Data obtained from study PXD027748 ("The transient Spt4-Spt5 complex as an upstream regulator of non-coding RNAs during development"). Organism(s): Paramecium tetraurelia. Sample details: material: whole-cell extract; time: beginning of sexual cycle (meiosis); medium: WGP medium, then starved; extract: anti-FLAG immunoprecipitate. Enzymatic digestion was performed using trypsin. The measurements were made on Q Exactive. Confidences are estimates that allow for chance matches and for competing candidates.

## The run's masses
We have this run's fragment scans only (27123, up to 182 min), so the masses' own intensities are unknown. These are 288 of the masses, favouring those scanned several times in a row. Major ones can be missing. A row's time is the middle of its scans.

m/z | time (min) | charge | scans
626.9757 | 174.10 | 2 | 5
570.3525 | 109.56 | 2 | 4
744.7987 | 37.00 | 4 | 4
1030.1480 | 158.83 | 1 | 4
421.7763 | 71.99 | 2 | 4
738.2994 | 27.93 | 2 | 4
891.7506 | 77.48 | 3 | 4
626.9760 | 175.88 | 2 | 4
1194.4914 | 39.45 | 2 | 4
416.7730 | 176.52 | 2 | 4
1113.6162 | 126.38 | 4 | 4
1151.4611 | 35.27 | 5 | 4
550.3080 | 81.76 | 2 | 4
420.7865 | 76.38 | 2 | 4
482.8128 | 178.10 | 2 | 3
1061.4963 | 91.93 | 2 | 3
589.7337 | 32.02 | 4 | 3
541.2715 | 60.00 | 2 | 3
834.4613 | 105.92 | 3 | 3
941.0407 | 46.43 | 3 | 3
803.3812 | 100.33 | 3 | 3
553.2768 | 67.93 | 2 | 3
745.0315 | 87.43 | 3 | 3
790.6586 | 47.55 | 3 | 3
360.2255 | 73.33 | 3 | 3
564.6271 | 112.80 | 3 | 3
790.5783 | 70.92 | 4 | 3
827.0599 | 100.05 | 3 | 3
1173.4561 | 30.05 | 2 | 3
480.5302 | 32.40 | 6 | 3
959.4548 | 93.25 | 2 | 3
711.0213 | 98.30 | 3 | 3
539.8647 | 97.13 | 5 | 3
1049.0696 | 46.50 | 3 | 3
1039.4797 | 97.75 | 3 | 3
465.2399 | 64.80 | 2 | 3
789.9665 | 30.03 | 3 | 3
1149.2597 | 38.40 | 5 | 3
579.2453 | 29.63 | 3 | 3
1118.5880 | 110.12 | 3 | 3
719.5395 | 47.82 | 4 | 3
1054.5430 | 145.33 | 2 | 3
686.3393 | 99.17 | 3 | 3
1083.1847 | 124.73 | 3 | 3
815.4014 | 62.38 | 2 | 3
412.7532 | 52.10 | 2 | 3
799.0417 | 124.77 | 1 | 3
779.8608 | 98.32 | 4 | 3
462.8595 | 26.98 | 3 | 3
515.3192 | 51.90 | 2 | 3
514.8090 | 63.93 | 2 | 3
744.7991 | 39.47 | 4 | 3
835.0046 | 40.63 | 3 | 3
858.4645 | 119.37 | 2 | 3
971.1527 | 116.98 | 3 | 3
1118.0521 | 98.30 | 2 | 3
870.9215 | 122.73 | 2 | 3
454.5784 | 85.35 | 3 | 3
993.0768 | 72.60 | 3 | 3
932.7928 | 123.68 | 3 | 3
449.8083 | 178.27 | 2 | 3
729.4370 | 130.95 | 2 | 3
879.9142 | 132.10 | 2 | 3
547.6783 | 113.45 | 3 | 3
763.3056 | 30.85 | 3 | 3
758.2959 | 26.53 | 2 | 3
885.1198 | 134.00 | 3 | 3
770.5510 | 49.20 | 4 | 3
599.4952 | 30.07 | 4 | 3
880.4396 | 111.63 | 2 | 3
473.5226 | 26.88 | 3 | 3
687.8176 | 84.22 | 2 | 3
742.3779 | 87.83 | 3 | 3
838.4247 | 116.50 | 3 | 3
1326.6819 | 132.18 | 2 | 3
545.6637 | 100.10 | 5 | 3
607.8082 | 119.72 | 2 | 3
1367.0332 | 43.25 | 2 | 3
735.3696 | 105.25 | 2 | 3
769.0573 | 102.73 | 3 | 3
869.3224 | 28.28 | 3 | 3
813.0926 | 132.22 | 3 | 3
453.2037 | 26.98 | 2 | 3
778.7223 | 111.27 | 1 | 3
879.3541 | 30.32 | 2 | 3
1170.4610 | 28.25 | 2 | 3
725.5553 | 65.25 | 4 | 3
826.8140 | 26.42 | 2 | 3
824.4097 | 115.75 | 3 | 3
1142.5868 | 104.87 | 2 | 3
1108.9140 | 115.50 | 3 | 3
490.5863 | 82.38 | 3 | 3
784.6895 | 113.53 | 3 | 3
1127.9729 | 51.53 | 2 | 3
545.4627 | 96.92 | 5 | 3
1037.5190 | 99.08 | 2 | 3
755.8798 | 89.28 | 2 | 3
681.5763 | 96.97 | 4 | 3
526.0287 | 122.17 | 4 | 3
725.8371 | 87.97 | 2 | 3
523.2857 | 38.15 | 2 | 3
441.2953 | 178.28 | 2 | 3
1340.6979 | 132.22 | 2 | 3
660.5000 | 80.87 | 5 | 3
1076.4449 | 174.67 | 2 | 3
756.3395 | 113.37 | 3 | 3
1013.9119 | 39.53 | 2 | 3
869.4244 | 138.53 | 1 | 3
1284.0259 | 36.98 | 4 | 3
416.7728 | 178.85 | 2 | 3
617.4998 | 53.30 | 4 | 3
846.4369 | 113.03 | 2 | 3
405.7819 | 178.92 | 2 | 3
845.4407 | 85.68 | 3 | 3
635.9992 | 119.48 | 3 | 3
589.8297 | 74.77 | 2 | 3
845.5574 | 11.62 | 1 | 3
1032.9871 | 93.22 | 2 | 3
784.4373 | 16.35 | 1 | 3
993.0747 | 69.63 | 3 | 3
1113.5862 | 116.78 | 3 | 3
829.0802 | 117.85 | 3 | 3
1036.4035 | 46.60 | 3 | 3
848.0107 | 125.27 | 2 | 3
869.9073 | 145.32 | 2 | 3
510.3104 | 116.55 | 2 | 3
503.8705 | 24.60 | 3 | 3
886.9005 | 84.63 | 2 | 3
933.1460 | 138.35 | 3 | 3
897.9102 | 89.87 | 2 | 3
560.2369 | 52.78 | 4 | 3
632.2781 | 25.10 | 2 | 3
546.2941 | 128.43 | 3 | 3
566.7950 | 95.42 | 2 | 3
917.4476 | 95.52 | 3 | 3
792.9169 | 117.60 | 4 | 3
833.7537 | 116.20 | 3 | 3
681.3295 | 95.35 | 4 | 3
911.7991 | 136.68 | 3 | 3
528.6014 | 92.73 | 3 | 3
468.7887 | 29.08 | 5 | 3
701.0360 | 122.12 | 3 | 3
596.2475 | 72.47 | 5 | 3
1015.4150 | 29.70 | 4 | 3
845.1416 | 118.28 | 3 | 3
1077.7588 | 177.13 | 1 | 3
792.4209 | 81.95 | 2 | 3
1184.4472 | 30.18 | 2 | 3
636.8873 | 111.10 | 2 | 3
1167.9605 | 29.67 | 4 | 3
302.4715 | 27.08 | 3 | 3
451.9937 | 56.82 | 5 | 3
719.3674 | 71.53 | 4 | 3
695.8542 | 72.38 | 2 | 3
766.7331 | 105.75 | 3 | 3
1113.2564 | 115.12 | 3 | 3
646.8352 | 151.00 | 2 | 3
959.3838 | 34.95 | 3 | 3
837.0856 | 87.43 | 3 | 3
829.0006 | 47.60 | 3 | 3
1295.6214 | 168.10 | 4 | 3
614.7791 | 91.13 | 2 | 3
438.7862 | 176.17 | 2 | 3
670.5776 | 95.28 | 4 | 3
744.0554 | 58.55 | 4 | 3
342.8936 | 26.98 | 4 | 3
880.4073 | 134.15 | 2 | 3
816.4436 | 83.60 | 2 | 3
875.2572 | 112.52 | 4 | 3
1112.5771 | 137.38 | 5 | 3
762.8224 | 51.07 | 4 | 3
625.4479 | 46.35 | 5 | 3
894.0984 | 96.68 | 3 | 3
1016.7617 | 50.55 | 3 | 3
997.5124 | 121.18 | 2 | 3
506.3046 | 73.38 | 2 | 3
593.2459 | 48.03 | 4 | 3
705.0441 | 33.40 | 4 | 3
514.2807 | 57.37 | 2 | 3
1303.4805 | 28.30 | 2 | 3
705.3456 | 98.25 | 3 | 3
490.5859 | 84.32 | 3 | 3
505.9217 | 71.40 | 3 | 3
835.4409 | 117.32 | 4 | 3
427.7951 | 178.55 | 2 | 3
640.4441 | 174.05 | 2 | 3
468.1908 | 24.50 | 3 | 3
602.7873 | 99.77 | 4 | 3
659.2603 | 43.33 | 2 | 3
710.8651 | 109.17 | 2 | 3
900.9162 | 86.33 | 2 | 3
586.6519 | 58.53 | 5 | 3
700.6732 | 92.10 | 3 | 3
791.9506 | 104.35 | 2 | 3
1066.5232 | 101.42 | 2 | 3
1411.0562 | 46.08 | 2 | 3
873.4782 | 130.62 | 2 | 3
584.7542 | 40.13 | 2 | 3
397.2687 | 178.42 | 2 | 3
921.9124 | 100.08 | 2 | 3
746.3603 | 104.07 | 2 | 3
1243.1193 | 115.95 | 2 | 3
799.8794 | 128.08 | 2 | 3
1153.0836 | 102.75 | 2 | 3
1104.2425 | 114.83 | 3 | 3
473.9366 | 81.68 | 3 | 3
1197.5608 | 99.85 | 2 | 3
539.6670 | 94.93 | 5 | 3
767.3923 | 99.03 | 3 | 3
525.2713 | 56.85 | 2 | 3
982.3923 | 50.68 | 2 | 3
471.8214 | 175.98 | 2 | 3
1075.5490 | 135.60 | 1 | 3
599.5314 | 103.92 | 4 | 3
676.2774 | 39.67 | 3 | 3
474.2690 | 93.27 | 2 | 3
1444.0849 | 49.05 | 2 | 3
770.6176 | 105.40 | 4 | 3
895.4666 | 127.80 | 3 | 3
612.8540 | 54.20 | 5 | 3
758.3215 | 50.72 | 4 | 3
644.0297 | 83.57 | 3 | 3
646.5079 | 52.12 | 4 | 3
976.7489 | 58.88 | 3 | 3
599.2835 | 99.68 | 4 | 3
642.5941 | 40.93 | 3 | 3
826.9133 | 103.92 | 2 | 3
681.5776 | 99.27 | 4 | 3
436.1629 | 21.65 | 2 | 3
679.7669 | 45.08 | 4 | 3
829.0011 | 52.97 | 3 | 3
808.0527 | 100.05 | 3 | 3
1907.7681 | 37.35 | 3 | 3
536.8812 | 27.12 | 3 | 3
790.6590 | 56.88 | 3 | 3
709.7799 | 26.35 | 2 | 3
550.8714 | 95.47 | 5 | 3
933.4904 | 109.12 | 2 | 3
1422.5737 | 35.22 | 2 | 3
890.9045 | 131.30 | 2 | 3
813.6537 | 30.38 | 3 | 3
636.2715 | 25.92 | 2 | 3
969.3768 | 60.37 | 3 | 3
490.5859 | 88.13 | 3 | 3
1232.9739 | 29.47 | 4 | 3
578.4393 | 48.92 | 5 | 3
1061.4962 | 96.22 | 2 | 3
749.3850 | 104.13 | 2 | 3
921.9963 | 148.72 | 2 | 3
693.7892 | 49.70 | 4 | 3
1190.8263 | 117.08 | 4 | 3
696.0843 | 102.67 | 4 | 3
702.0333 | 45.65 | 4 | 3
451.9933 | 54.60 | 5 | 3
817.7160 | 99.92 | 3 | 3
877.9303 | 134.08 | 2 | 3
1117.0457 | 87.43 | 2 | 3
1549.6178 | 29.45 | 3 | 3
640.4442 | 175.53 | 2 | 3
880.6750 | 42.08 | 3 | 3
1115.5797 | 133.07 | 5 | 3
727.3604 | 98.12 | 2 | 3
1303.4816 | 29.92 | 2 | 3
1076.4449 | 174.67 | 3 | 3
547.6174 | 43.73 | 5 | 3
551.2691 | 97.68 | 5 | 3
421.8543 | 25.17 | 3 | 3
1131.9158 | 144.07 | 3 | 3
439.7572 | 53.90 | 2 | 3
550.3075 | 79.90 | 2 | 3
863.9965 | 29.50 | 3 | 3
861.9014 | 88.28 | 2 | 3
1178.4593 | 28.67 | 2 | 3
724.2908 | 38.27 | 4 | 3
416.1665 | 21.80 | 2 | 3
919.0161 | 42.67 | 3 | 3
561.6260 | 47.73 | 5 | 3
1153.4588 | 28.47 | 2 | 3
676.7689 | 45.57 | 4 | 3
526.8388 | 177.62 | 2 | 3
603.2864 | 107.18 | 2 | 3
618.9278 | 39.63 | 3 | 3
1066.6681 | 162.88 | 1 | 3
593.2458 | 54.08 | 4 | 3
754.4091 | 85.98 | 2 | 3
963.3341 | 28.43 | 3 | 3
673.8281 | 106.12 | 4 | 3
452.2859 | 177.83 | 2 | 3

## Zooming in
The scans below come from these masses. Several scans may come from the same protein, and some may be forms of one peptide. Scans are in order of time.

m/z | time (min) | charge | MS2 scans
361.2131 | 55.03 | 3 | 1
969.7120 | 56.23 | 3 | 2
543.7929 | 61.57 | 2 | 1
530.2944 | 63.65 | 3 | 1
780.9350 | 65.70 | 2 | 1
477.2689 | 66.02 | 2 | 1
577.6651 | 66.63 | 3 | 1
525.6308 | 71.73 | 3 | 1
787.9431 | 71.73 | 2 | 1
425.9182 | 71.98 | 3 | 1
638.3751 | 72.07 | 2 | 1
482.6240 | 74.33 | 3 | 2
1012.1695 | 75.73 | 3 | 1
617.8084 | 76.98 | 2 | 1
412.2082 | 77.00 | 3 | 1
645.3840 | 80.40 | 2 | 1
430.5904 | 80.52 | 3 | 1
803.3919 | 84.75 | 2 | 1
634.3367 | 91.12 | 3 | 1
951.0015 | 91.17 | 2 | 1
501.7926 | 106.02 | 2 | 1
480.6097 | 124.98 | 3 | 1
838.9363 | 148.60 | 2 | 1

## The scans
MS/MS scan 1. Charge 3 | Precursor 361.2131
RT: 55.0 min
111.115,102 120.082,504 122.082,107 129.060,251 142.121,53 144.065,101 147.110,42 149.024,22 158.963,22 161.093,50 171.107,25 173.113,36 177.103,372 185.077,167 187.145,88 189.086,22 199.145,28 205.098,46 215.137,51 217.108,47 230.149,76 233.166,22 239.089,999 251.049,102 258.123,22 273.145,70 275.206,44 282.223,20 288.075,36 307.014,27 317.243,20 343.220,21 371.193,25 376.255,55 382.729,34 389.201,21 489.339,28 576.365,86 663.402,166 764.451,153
Peak labels: 147.110 (y1), 275.206 (y2), 376.255 (y3), 489.339 (y4), 576.365 (y5), 663.402 (y6), 764.451 (y7), 382.729 (y7^2), 205.098 (b2), 177.103 (a2), 389.201 (internal ITSS), 120.082 (Imm-F)
Hits:
  GFITSSLTKK, 0.99
Protein: 60S ribosomal protein L36 (GSPATT00001551001, A0CX31)

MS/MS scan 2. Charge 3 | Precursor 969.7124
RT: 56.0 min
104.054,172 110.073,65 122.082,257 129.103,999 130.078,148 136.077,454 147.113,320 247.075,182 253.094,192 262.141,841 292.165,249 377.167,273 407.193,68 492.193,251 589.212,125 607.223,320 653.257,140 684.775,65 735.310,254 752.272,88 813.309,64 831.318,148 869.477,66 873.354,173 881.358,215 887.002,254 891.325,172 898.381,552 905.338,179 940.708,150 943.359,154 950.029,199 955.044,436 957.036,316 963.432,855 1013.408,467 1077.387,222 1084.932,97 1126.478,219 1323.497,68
Peak labels: none
Hits: unassigned

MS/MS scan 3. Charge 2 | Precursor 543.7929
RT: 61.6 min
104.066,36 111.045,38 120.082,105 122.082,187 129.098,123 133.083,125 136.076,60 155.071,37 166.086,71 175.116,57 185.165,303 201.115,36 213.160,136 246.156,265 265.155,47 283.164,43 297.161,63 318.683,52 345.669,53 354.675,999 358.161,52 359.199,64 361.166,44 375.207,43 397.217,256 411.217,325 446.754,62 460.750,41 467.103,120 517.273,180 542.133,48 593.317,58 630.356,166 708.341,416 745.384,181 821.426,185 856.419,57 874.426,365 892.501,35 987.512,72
Peak labels: 246.156 (y2), 517.273 (y5), 630.356 (y6), 745.384 (y7), 874.426 (y8), 987.512 (y9), 213.160 (b2), 856.419 (y8-18), 185.165 (a2), 358.161 (internal LED)
Hits:
  VLEDLGVDAR, 0.99
Protein: Centrin6b-from-infraciliary-lattice (Ptcen_icl6b, Q3SCX3)

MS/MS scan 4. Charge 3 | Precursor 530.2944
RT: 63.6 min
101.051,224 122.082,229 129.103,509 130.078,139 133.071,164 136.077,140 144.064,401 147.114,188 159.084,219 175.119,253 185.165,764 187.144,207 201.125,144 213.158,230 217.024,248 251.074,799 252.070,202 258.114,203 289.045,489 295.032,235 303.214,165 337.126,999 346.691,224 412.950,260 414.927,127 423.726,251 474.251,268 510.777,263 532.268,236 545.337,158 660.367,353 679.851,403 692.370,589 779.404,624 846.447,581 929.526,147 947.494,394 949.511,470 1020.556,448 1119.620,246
Peak labels: 175.119 (y1), 303.214 (y2), 692.370 (y5), 346.691 (y5^2), 779.404 (y6), 949.511 (y8), 1020.556 (y9), 510.777 (y9^2), 1119.620 (y10), 213.158 (b2), 679.851 (y12-18^2), 185.165 (a2), 136.077 (Imm-Y)
Hits:
  VIQEVAGLSPYEKR, 0.99
Protein: a variant or close relative of 60S ribosomal protein L36 (GSPATT00001551001, A0CX31)

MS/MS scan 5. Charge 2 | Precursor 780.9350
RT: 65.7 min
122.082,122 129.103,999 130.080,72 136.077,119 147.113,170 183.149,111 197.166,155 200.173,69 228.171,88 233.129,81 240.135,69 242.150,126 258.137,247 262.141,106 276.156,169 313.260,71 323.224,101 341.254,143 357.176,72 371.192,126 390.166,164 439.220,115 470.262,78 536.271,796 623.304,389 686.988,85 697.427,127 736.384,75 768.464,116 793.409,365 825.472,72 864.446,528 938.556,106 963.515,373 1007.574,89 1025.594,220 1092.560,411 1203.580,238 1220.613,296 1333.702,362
Peak labels: 147.113 (y1), 276.156 (y2), 439.220 (y3), 536.271 (y4), 623.304 (y5), 736.384 (y6), 793.409 (y7), 864.446 (y8), 963.515 (y9), 1092.560 (y10), 1220.613 (y11), 1333.702 (y12), 228.171 (b2), 341.254 (b3), 697.427 (b6), 768.464 (b7), 938.556 (b9), 1025.594 (b10), 129.103 (y1-18), 1203.580 (y11-17), 200.173 (a2), 313.260 (a3), 242.150 (internal IQ), 357.176 (internal QEV), 371.192 (internal IQE), 390.166 (internal PYE), 470.262 (internal VIQE), 136.077 (Imm-Y)
Hits:
  KVIQEVAGLSPYEK, 0.99
Protein: a variant or close relative of 60S ribosomal protein L36 (GSPATT00001551001, A0CX31)

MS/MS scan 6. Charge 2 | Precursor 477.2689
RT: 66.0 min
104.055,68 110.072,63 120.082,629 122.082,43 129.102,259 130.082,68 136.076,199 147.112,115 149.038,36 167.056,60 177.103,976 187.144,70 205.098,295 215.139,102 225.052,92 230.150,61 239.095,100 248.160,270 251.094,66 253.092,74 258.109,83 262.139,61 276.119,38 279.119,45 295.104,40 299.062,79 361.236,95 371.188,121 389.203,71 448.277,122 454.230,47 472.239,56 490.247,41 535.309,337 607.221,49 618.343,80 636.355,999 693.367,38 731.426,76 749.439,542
Against scan 1, this peptide measures about 128.09 Da lighter. Shared peaks include scan 1's b2 and y1. Shifted by that mass: scan 1's y3 to 248.160 (y2 here), y5 to 448.277 (y4 here), y6 to 535.309 (y5 here), y7 to 636.355 (y6 here).
Peak labels: 147.112 (y1), 248.160 (y2), 448.277 (y4), 535.309 (y5), 636.355 (y6), 749.439 (y7), 205.098 (b2), 129.102 (y1-18), 230.150 (y2-18), 618.343 (y6-18), 731.426 (y7-18), 177.103 (a2), 187.144 (internal IT-28), 215.139 (internal IT), 258.109 (internal TSS-18), 276.119 (internal TSS), 389.203 (internal ITSS), 120.082 (Imm-F)
Hits:
  GFITSSLTK, 0.99
Protein: 60S ribosomal protein L36 (GSPATT00001551001, A0CX31)

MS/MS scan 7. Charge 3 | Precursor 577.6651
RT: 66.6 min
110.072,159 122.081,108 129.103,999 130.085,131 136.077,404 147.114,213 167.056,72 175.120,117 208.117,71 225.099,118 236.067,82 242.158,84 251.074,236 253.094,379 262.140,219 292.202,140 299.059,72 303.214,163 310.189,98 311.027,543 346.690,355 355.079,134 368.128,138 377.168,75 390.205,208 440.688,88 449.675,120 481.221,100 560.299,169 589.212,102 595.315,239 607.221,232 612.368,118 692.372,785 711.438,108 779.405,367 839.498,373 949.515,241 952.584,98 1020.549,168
Peak labels: 175.120 (y1), 303.214 (y2), 595.315 (y4), 692.372 (y5), 346.690 (y5^2), 779.405 (y6), 390.205 (y6^2), 949.515 (y8), 1020.549 (y9), 612.368 (b5), 711.438 (b6), 839.498 (b8), 952.584 (b9), 208.117 (y3-17^2), 136.077 (Imm-Y)
Hits:
  KIIQEVAGLSPYEKR, 0.99
Protein: 60S ribosomal protein L36 (GSPATT00001551001, A0CX31)

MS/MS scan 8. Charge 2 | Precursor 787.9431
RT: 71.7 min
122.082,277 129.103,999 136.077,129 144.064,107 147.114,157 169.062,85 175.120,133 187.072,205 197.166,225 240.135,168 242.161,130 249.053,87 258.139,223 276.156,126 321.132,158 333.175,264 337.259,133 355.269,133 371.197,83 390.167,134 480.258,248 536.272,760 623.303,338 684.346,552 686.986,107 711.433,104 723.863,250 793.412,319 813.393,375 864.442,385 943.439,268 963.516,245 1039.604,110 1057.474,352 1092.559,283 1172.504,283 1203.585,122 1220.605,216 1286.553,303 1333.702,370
Relative to scan 7, this peptide measures about 156.10 Da lighter. Shared peaks include that scan's b6. Moved by the same mass: scan 7's y2 to 147.114 (y1 here), y5 to 536.272 (y4 here), y6 to 623.303 (y5 here), y8 to 793.412 (y7 here), y9 to 864.442 (y8 here).
Peak labels: 147.114 (y1), 276.156 (y2), 536.272 (y4), 623.303 (y5), 793.412 (y7), 864.442 (y8), 963.516 (y9), 1092.559 (y10), 1220.605 (y11), 1333.702 (y12), 355.269 (b3), 711.433 (b6), 1039.604 (b10), 129.103 (y1-18), 1203.585 (y11-17), 337.259 (b3-18), 390.167 (internal PYE), 136.077 (Imm-Y)
Hits:
  KIIQEVAGLSPYEK, 0.99
Protein: 60S ribosomal protein L36 (GSPATT00001551001, A0CX31)

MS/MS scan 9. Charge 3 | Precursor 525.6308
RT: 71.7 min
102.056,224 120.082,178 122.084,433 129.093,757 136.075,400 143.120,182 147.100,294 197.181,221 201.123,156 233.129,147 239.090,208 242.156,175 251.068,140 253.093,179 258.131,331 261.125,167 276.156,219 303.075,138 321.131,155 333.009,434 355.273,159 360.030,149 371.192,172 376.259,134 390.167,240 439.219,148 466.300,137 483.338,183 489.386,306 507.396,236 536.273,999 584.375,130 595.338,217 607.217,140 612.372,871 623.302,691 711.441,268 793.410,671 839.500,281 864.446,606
The same neutral mass as scan 8, in a different charge state and at about the same time. The peaks in common include that scan's b3, b6, y2, y4, y5, y7 and y8.
Peak labels: 276.156 (y2), 439.219 (y3), 536.273 (y4), 623.302 (y5), 793.410 (y7), 864.446 (y8), 355.273 (b3), 612.372 (b5), 711.441 (b6), 839.500 (b8), 466.300 (b4-17), 584.375 (a5), 201.123 (internal LS), 233.129 (internal PY-28), 261.125 (internal PY), 371.192 (internal IQE), 390.167 (internal PYE), 102.056 (Imm-E), 136.075 (Imm-Y)
Hits:
  KIIQEVAGLSPYEK, 0.99
Protein: 60S ribosomal protein L36 (GSPATT00001551001, A0CX31)

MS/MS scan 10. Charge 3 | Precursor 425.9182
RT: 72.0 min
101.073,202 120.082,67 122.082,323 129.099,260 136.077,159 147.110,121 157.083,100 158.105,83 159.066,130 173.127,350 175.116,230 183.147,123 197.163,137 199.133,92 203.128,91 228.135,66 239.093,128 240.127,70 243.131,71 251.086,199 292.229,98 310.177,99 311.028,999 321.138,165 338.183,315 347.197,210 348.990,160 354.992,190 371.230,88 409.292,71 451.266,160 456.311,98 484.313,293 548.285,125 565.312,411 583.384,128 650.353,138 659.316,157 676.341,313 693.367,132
Peak labels: 175.116 (y1), 338.183 (y2), 451.266 (y3), 565.312 (y4), 693.367 (y5), 371.230 (b3), 484.313 (b4), 583.384 (b5), 548.285 (y4-17), 676.341 (y5-17), 136.077 (Imm-Y)
Hits:
  KIELVQNLYR, 0.99
Protein: a variant or close relative of 60S ribosomal protein L36 (GSPATT00001551001, A0CX31)

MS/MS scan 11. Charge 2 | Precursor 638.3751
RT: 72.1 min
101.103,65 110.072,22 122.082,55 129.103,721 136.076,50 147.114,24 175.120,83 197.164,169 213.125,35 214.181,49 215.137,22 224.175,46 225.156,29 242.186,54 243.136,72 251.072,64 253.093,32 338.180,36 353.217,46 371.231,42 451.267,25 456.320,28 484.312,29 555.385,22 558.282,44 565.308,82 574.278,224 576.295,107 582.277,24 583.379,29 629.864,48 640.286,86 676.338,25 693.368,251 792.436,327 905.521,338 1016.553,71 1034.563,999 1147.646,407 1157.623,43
Same neutral mass as scan 10, in a different charge state and at about the same time. Shared peaks include scan 10's b3, b4, b5, y1, y2, y3, y4 and y5.
Peak labels: 175.120 (y1), 338.180 (y2), 451.267 (y3), 565.308 (y4), 693.368 (y5), 792.436 (y6), 905.521 (y7), 1034.563 (y8), 1147.646 (y9), 242.186 (b2), 371.231 (b3), 484.312 (b4), 583.379 (b5), 676.338 (y5-17), 1016.553 (y8-18), 224.175 (b2-18), 353.217 (b3-18), 456.320 (a4), 555.385 (a5), 629.864 (precursor-17^2), 215.137 (internal IE-28), 243.136 (internal IE), 136.076 (Imm-Y)
Hits:
  KIELVQNLYR, 0.99
Protein: a variant or close relative of 60S ribosomal protein L36 (GSPATT00001551001, A0CX31)

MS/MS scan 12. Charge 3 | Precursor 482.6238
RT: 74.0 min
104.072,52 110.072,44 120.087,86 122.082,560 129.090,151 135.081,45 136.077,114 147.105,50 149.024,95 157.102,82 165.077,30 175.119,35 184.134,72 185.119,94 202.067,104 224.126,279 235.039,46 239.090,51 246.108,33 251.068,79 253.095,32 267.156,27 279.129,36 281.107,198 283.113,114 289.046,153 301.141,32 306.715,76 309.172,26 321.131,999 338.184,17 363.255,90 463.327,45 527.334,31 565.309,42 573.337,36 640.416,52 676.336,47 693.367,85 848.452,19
Peak labels: 175.119 (y1), 338.184 (y2), 565.309 (y4), 693.367 (y5), 527.334 (b4), 640.416 (b5), 676.336 (y5-17), 136.077 (Imm-Y)
Hits:
  RKIELIQNLYR, 0.90
Protein: 60S ribosomal protein L36 (GSPATT00001551001, A0CX31)

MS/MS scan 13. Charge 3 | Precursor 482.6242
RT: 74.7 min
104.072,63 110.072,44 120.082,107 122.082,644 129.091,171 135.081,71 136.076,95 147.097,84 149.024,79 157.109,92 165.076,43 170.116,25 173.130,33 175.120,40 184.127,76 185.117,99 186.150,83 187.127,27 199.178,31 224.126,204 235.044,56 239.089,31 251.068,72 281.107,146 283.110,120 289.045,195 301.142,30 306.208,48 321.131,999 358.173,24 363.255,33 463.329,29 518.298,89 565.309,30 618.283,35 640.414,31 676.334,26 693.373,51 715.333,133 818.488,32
The same precursor as scan 12. Recurring here: scan 12's b5, y1, y4 and y5.
Peak labels: 175.120 (y1), 565.309 (y4), 693.373 (y5), 640.414 (b5), 157.109 (y1-18), 676.334 (y5-17), 136.076 (Imm-Y)
Hits:
  RKIELIQNLYR, 0.90
Protein: 60S ribosomal protein L36 (GSPATT00001551001, A0CX31)

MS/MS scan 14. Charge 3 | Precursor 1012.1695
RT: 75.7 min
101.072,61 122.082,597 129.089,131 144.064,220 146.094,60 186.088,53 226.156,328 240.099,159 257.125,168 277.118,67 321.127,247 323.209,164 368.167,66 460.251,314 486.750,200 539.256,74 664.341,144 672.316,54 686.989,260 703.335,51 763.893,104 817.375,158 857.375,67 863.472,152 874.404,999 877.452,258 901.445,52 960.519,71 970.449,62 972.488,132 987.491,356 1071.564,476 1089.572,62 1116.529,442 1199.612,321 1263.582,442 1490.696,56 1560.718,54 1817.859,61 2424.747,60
Peak labels: 460.251 (y4), 703.335 (y6), 817.375 (y7), 874.404 (y8), 987.491 (y9), 1116.529 (y10), 1263.582 (y11), 1490.696 (y13), 1817.859 (y16), 1089.572 (b10), 857.375 (y8-17), 970.449 (y9-17), 901.445 (b8-18), 972.488 (b9-18), 486.750 (b9-18^2), 1071.564 (b10-18), 1199.612 (b11-18), 664.341 (b12-18^2), 763.893 (b14-18^2), 877.452 (b16-18^2), 186.088 (internal NA), 226.156 (internal PK), 257.125 (internal QQ), 277.118 (internal FE), 323.209 (internal PPK), 539.256 (internal PQQNA), 101.072 (Imm-Q)
Hits:
  EPPKPQQNAVQQQANLFEIGNNEGQQK, 0.90
Protein: ENTH domain-containing protein (GSPATT00016607001, A0DFH7)

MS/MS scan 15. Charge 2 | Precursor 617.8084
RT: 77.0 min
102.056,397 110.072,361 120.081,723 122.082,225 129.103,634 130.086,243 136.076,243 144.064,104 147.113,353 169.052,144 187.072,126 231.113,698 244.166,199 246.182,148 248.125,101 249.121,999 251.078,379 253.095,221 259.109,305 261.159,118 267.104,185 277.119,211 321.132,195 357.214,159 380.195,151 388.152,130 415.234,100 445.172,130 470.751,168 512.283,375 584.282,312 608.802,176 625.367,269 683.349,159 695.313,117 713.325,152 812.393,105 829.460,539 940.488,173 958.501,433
Peak labels: 147.113 (y1), 246.182 (y2), 512.283 (y4), 625.367 (y5), 829.460 (y7), 415.234 (y7^2), 958.501 (y8), 277.119 (b2), 129.103 (y1-18), 130.086 (y1-17), 357.214 (y3-18), 940.488 (y8-18), 470.751 (y8-18^2), 259.109 (b2-18), 388.152 (b3-18), 445.172 (b4-18), 102.056 (a1), 249.121 (a2), 608.802 (precursor-18^2), 187.072 (internal EG), 261.159 (internal FL), 380.195 (internal LHE), 110.072 (Imm-H), 120.081 (Imm-F)
Hits:
  EFEGFLHEVK, 0.99
Protein: Uncharacterized protein (GSPATT00023670001, A0E5C6)

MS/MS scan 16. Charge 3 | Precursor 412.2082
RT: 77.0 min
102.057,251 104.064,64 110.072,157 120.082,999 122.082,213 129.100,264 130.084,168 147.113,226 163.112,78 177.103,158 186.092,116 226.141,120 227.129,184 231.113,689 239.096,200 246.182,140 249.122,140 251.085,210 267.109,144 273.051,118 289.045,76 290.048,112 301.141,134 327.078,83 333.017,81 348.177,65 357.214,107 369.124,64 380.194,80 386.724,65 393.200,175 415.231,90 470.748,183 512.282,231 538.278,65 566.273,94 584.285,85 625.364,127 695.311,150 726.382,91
Same neutral mass as scan 15, in a different charge state and at about the same time. Recurring here: that scan's y1, y2, y4, y5 and y7^2.
Peak labels: 147.113 (y1), 246.182 (y2), 512.282 (y4), 625.364 (y5), 386.724 (y6^2), 415.231 (y7^2), 130.084 (y1-17), 357.214 (y3-18), 470.748 (y8-18^2), 102.057 (a1), 249.122 (a2), 267.109 (internal HE), 380.194 (internal LHE), 110.072 (Imm-H), 120.082 (Imm-F)
Hits:
  EFEGFLHEVK, 0.99
Protein: Uncharacterized protein (GSPATT00023670001, A0E5C6)

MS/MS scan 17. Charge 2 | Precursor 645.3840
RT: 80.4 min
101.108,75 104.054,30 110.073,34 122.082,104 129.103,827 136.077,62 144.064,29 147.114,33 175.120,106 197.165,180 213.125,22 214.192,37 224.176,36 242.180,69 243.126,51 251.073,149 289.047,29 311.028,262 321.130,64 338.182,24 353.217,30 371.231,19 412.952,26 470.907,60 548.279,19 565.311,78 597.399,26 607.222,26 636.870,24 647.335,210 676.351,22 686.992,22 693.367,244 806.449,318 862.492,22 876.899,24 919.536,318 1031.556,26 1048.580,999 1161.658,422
Against scan 12, the neutral mass is about 156.10 Da lighter. Shared peaks include scan 12's y1, y2, y4 and y5. Moved by the same mass: scan 12's b4 to 371.231 (b3 here).
Peak labels: 175.120 (y1), 338.182 (y2), 565.311 (y4), 693.367 (y5), 806.449 (y6), 919.536 (y7), 1048.580 (y8), 1161.658 (y9), 371.231 (b3), 597.399 (b5), 548.279 (y4-17), 676.351 (y5-17), 1031.556 (y8-17), 224.176 (b2-18), 353.217 (b3-18), 101.108 (a1), 214.192 (a2), 636.870 (precursor-17^2), 136.077 (Imm-Y)
Hits:
  KIELIQNLYR, 0.99
Protein: 60S ribosomal protein L36 (GSPATT00001551001, A0CX31)

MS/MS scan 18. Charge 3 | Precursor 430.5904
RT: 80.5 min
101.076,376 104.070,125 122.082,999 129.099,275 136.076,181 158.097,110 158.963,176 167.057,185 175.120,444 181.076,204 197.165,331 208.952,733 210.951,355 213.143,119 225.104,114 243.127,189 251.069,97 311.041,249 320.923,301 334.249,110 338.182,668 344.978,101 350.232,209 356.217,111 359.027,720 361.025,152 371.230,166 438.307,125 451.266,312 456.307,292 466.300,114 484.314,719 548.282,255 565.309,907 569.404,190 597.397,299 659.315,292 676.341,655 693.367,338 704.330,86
Same neutral mass as scan 17, at another charge and at about the same time. Recurring here: scan 17's b3, b5, y1, y2, y4 and y5.
Peak labels: 175.120 (y1), 338.182 (y2), 451.266 (y3), 565.309 (y4), 693.367 (y5), 371.230 (b3), 484.314 (b4), 597.397 (b5), 548.282 (y4-17), 676.341 (y5-17), 466.300 (b4-18), 569.404 (a5), 356.217 (internal IEL), 136.076 (Imm-Y)
Hits:
  KIELIQNLYR, 0.99
Protein: 60S ribosomal protein L36 (GSPATT00001551001, A0CX31)

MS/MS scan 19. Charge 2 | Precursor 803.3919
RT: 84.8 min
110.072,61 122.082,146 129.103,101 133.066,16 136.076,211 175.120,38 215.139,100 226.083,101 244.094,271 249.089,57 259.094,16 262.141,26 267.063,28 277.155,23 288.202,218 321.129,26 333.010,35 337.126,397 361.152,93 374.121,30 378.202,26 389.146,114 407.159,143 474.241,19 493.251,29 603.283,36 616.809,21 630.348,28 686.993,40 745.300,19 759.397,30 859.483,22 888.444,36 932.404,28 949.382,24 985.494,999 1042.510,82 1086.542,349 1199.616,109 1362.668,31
Peak labels: 175.120 (y1), 288.202 (y2), 630.348 (y5), 759.397 (y6), 888.444 (y7), 985.494 (y8), 493.251 (y8^2), 1086.542 (y9), 1199.616 (y10), 1362.668 (y11), 244.094 (b2), 407.159 (b3), 226.083 (b2-18), 389.146 (b3-18), 603.283 (b5-18), 215.139 (internal LT), 259.094 (internal EE), 277.155 (internal YL), 378.202 (internal YLT), 136.076 (Imm-Y)
Hits:
  ENYLTPEEINDLR, 0.99
Protein: Centrin6b-from-infraciliary-lattice (Ptcen_icl6b, Q3SCX3)

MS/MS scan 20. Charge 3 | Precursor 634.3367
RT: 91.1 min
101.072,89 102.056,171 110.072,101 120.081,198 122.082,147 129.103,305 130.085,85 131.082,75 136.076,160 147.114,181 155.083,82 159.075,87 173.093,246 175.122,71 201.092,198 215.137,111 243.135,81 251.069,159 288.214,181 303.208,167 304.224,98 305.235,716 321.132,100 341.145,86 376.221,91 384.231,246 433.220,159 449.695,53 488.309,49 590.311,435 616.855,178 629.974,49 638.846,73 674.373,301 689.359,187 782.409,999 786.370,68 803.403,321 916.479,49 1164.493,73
Peak labels: 147.114 (y1), 376.221 (y3), 689.359 (y6), 803.403 (y7), 916.479 (y8), 159.075 (b2), 129.103 (y1-18), 130.085 (y1-17), 786.370 (y7-17), 131.082 (a2), 101.072 (Imm-Q), 102.056 (Imm-E)
Hits:
  SAIEQTLLEINGQQTQK, 0.90
Protein: ENTH domain-containing protein (GSPATT00016607001, A0DFH7)

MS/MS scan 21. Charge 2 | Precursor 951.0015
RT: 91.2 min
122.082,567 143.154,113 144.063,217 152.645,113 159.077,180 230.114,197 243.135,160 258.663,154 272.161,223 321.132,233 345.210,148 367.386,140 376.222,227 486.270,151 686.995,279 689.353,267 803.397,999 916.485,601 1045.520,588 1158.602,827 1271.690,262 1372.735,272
Same neutral mass as scan 20, at another charge and at about the same time. Recurring here: that scan's b2, y3, y6, y7 and y8.
Peak labels: 376.222 (y3), 689.353 (y6), 803.397 (y7), 916.485 (y8), 1045.520 (y9), 1158.602 (y10), 1271.690 (y11), 1372.735 (y12), 159.077 (b2), 272.161 (b3), 486.270 (y4-18), 230.114 (internal QT)
Hits:
  SAIEQTLLEINGQQTQK, 0.99
Protein: ENTH domain-containing protein (GSPATT00016607001, A0DFH7)

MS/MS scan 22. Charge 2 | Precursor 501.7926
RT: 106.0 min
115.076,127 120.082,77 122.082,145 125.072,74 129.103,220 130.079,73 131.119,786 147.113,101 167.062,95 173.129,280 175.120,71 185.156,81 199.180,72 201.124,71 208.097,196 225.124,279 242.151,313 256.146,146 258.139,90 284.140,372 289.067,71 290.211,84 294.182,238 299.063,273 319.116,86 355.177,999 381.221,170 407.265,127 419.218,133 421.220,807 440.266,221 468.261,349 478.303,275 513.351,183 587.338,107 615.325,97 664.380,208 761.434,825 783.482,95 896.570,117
Peak labels: 147.113 (y1), 294.182 (y2), 407.265 (y3), 478.303 (y4), 664.380 (y5), 761.434 (y6), 381.221 (y6^2), 242.151 (b2), 129.103 (y1-18), 225.124 (b2-17), 355.177 (internal PWA), 468.261 (internal PWAI), 615.325 (internal PWAIF), 120.082 (Imm-F)
Hits:
  LQPWAIFK, 0.98
Protein: Dynamin-related protein (GSPATT00016819001, A0DHB5)

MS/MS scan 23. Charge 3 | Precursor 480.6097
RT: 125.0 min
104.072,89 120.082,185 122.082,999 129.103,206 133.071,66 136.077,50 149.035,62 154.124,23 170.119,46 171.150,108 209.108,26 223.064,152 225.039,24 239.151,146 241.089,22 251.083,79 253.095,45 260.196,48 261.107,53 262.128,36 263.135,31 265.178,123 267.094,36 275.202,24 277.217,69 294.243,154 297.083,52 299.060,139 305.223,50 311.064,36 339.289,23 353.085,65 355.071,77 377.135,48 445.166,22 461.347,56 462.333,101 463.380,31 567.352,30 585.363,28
Peak labels: 260.196 (y2), 585.363 (b5), 567.352 (b5-18), 120.082 (Imm-F)
Hits:
  KLLETVFDSFKI, 0.60
  another sequence or form, 0.40
Protein: Uncharacterized protein (GSPATT00023670001, A0E5C6), if the peptide is right

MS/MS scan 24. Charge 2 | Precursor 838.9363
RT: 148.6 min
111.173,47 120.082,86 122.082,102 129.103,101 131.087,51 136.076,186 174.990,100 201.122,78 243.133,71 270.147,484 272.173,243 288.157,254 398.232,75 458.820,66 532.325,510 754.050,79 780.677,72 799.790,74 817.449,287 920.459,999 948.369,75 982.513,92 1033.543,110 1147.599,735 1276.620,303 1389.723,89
Peak labels: 272.173 (y2), 532.325 (y4), 817.449 (y7), 920.459 (y8), 1033.543 (y9), 1147.599 (y10), 1276.620 (y11), 1389.723 (y12), 288.157 (b3), 270.147 (b3-18), 201.122 (internal SL), 243.133 (internal LE), 120.082 (Imm-F)
Hits:
  SSLLENICGLDFLPR, 0.99
Protein: Dynamin-related protein (GSPATT00016819001, A0DHB5)

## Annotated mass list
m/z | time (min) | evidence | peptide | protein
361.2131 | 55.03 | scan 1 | GFITSSLTKK | 60S ribosomal protein L36 (A0CX31)
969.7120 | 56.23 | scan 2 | unknown | -
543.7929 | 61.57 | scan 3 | VLEDLGVDAR | Centrin6b-from-infraciliary-lattice (Q3SCX3)
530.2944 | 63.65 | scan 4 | VIQEVAGLSPYEKR | a variant or close relative of 60S ribosomal protein L36 (A0CX31)
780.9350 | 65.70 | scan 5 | KVIQEVAGLSPYEK | a variant or close relative of 60S ribosomal protein L36 (A0CX31)
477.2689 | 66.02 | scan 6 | GFITSSLTK | 60S ribosomal protein L36 (A0CX31)
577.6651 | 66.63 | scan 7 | KIIQEVAGLSPYEKR | 60S ribosomal protein L36 (A0CX31)
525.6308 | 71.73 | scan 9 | KIIQEVAGLSPYEK | 60S ribosomal protein L36 (A0CX31)
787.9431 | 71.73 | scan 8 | KIIQEVAGLSPYEK | 60S ribosomal protein L36 (A0CX31)
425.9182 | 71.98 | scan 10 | KIELVQNLYR | a variant or close relative of 60S ribosomal protein L36 (A0CX31)
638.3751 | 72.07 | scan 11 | KIELVQNLYR | a variant or close relative of 60S ribosomal protein L36 (A0CX31)
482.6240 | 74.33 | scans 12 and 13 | RKIELIQNLYR | 60S ribosomal protein L36 (A0CX31)
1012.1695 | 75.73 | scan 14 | EPPKPQQNAVQQQANLFEIGNNEGQQK | ENTH domain-containing protein (A0DFH7)
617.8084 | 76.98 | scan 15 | EFEGFLHEVK | Uncharacterized protein (A0E5C6)
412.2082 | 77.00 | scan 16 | EFEGFLHEVK | Uncharacterized protein (A0E5C6)
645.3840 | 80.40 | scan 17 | KIELIQNLYR | 60S ribosomal protein L36 (A0CX31)
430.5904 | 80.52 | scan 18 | KIELIQNLYR | 60S ribosomal protein L36 (A0CX31)
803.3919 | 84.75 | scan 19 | ENYLTPEEINDLR | Centrin6b-from-infraciliary-lattice (Q3SCX3)
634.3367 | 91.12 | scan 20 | SAIEQTLLEINGQQTQK | ENTH domain-containing protein (A0DFH7)
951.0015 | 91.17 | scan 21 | SAIEQTLLEINGQQTQK | ENTH domain-containing protein (A0DFH7)
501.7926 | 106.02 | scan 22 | LQPWAIFK | Dynamin-related protein (A0DHB5)
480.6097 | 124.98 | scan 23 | KLLETVFDSFKI (uncertain) | Uncharacterized protein (A0E5C6), if the peptide is right
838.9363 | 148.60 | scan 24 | SSLLENICGLDFLPR | Dynamin-related protein (A0DHB5)

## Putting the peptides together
- Scans 1, 4, 5, 6, 7, 8, 9, 10, 11, 12, 13, 17 and 18: 9 peptides of 60S ribosomal protein L36 (GSPATT00001551001, A0CX31) or of its close relatives.
- Scans 3 and 19: 2 peptides of Centrin6b-from-infraciliary-lattice (Ptcen_icl6b, Q3SCX3). These scans cover residues 31-43 and 65-74 of its 184 residues.
- Scans 14, 20 and 21: 2 peptides of ENTH domain-containing protein (GSPATT00016607001, A0DFH7). These scans cover residues 232-248 and 258-284 of its 481 residues.
- Scans 22 and 24: 2 peptides of Dynamin-related protein (GSPATT00016819001, A0DHB5). These scans cover residues 44-58 and 79-86 of its 615 residues.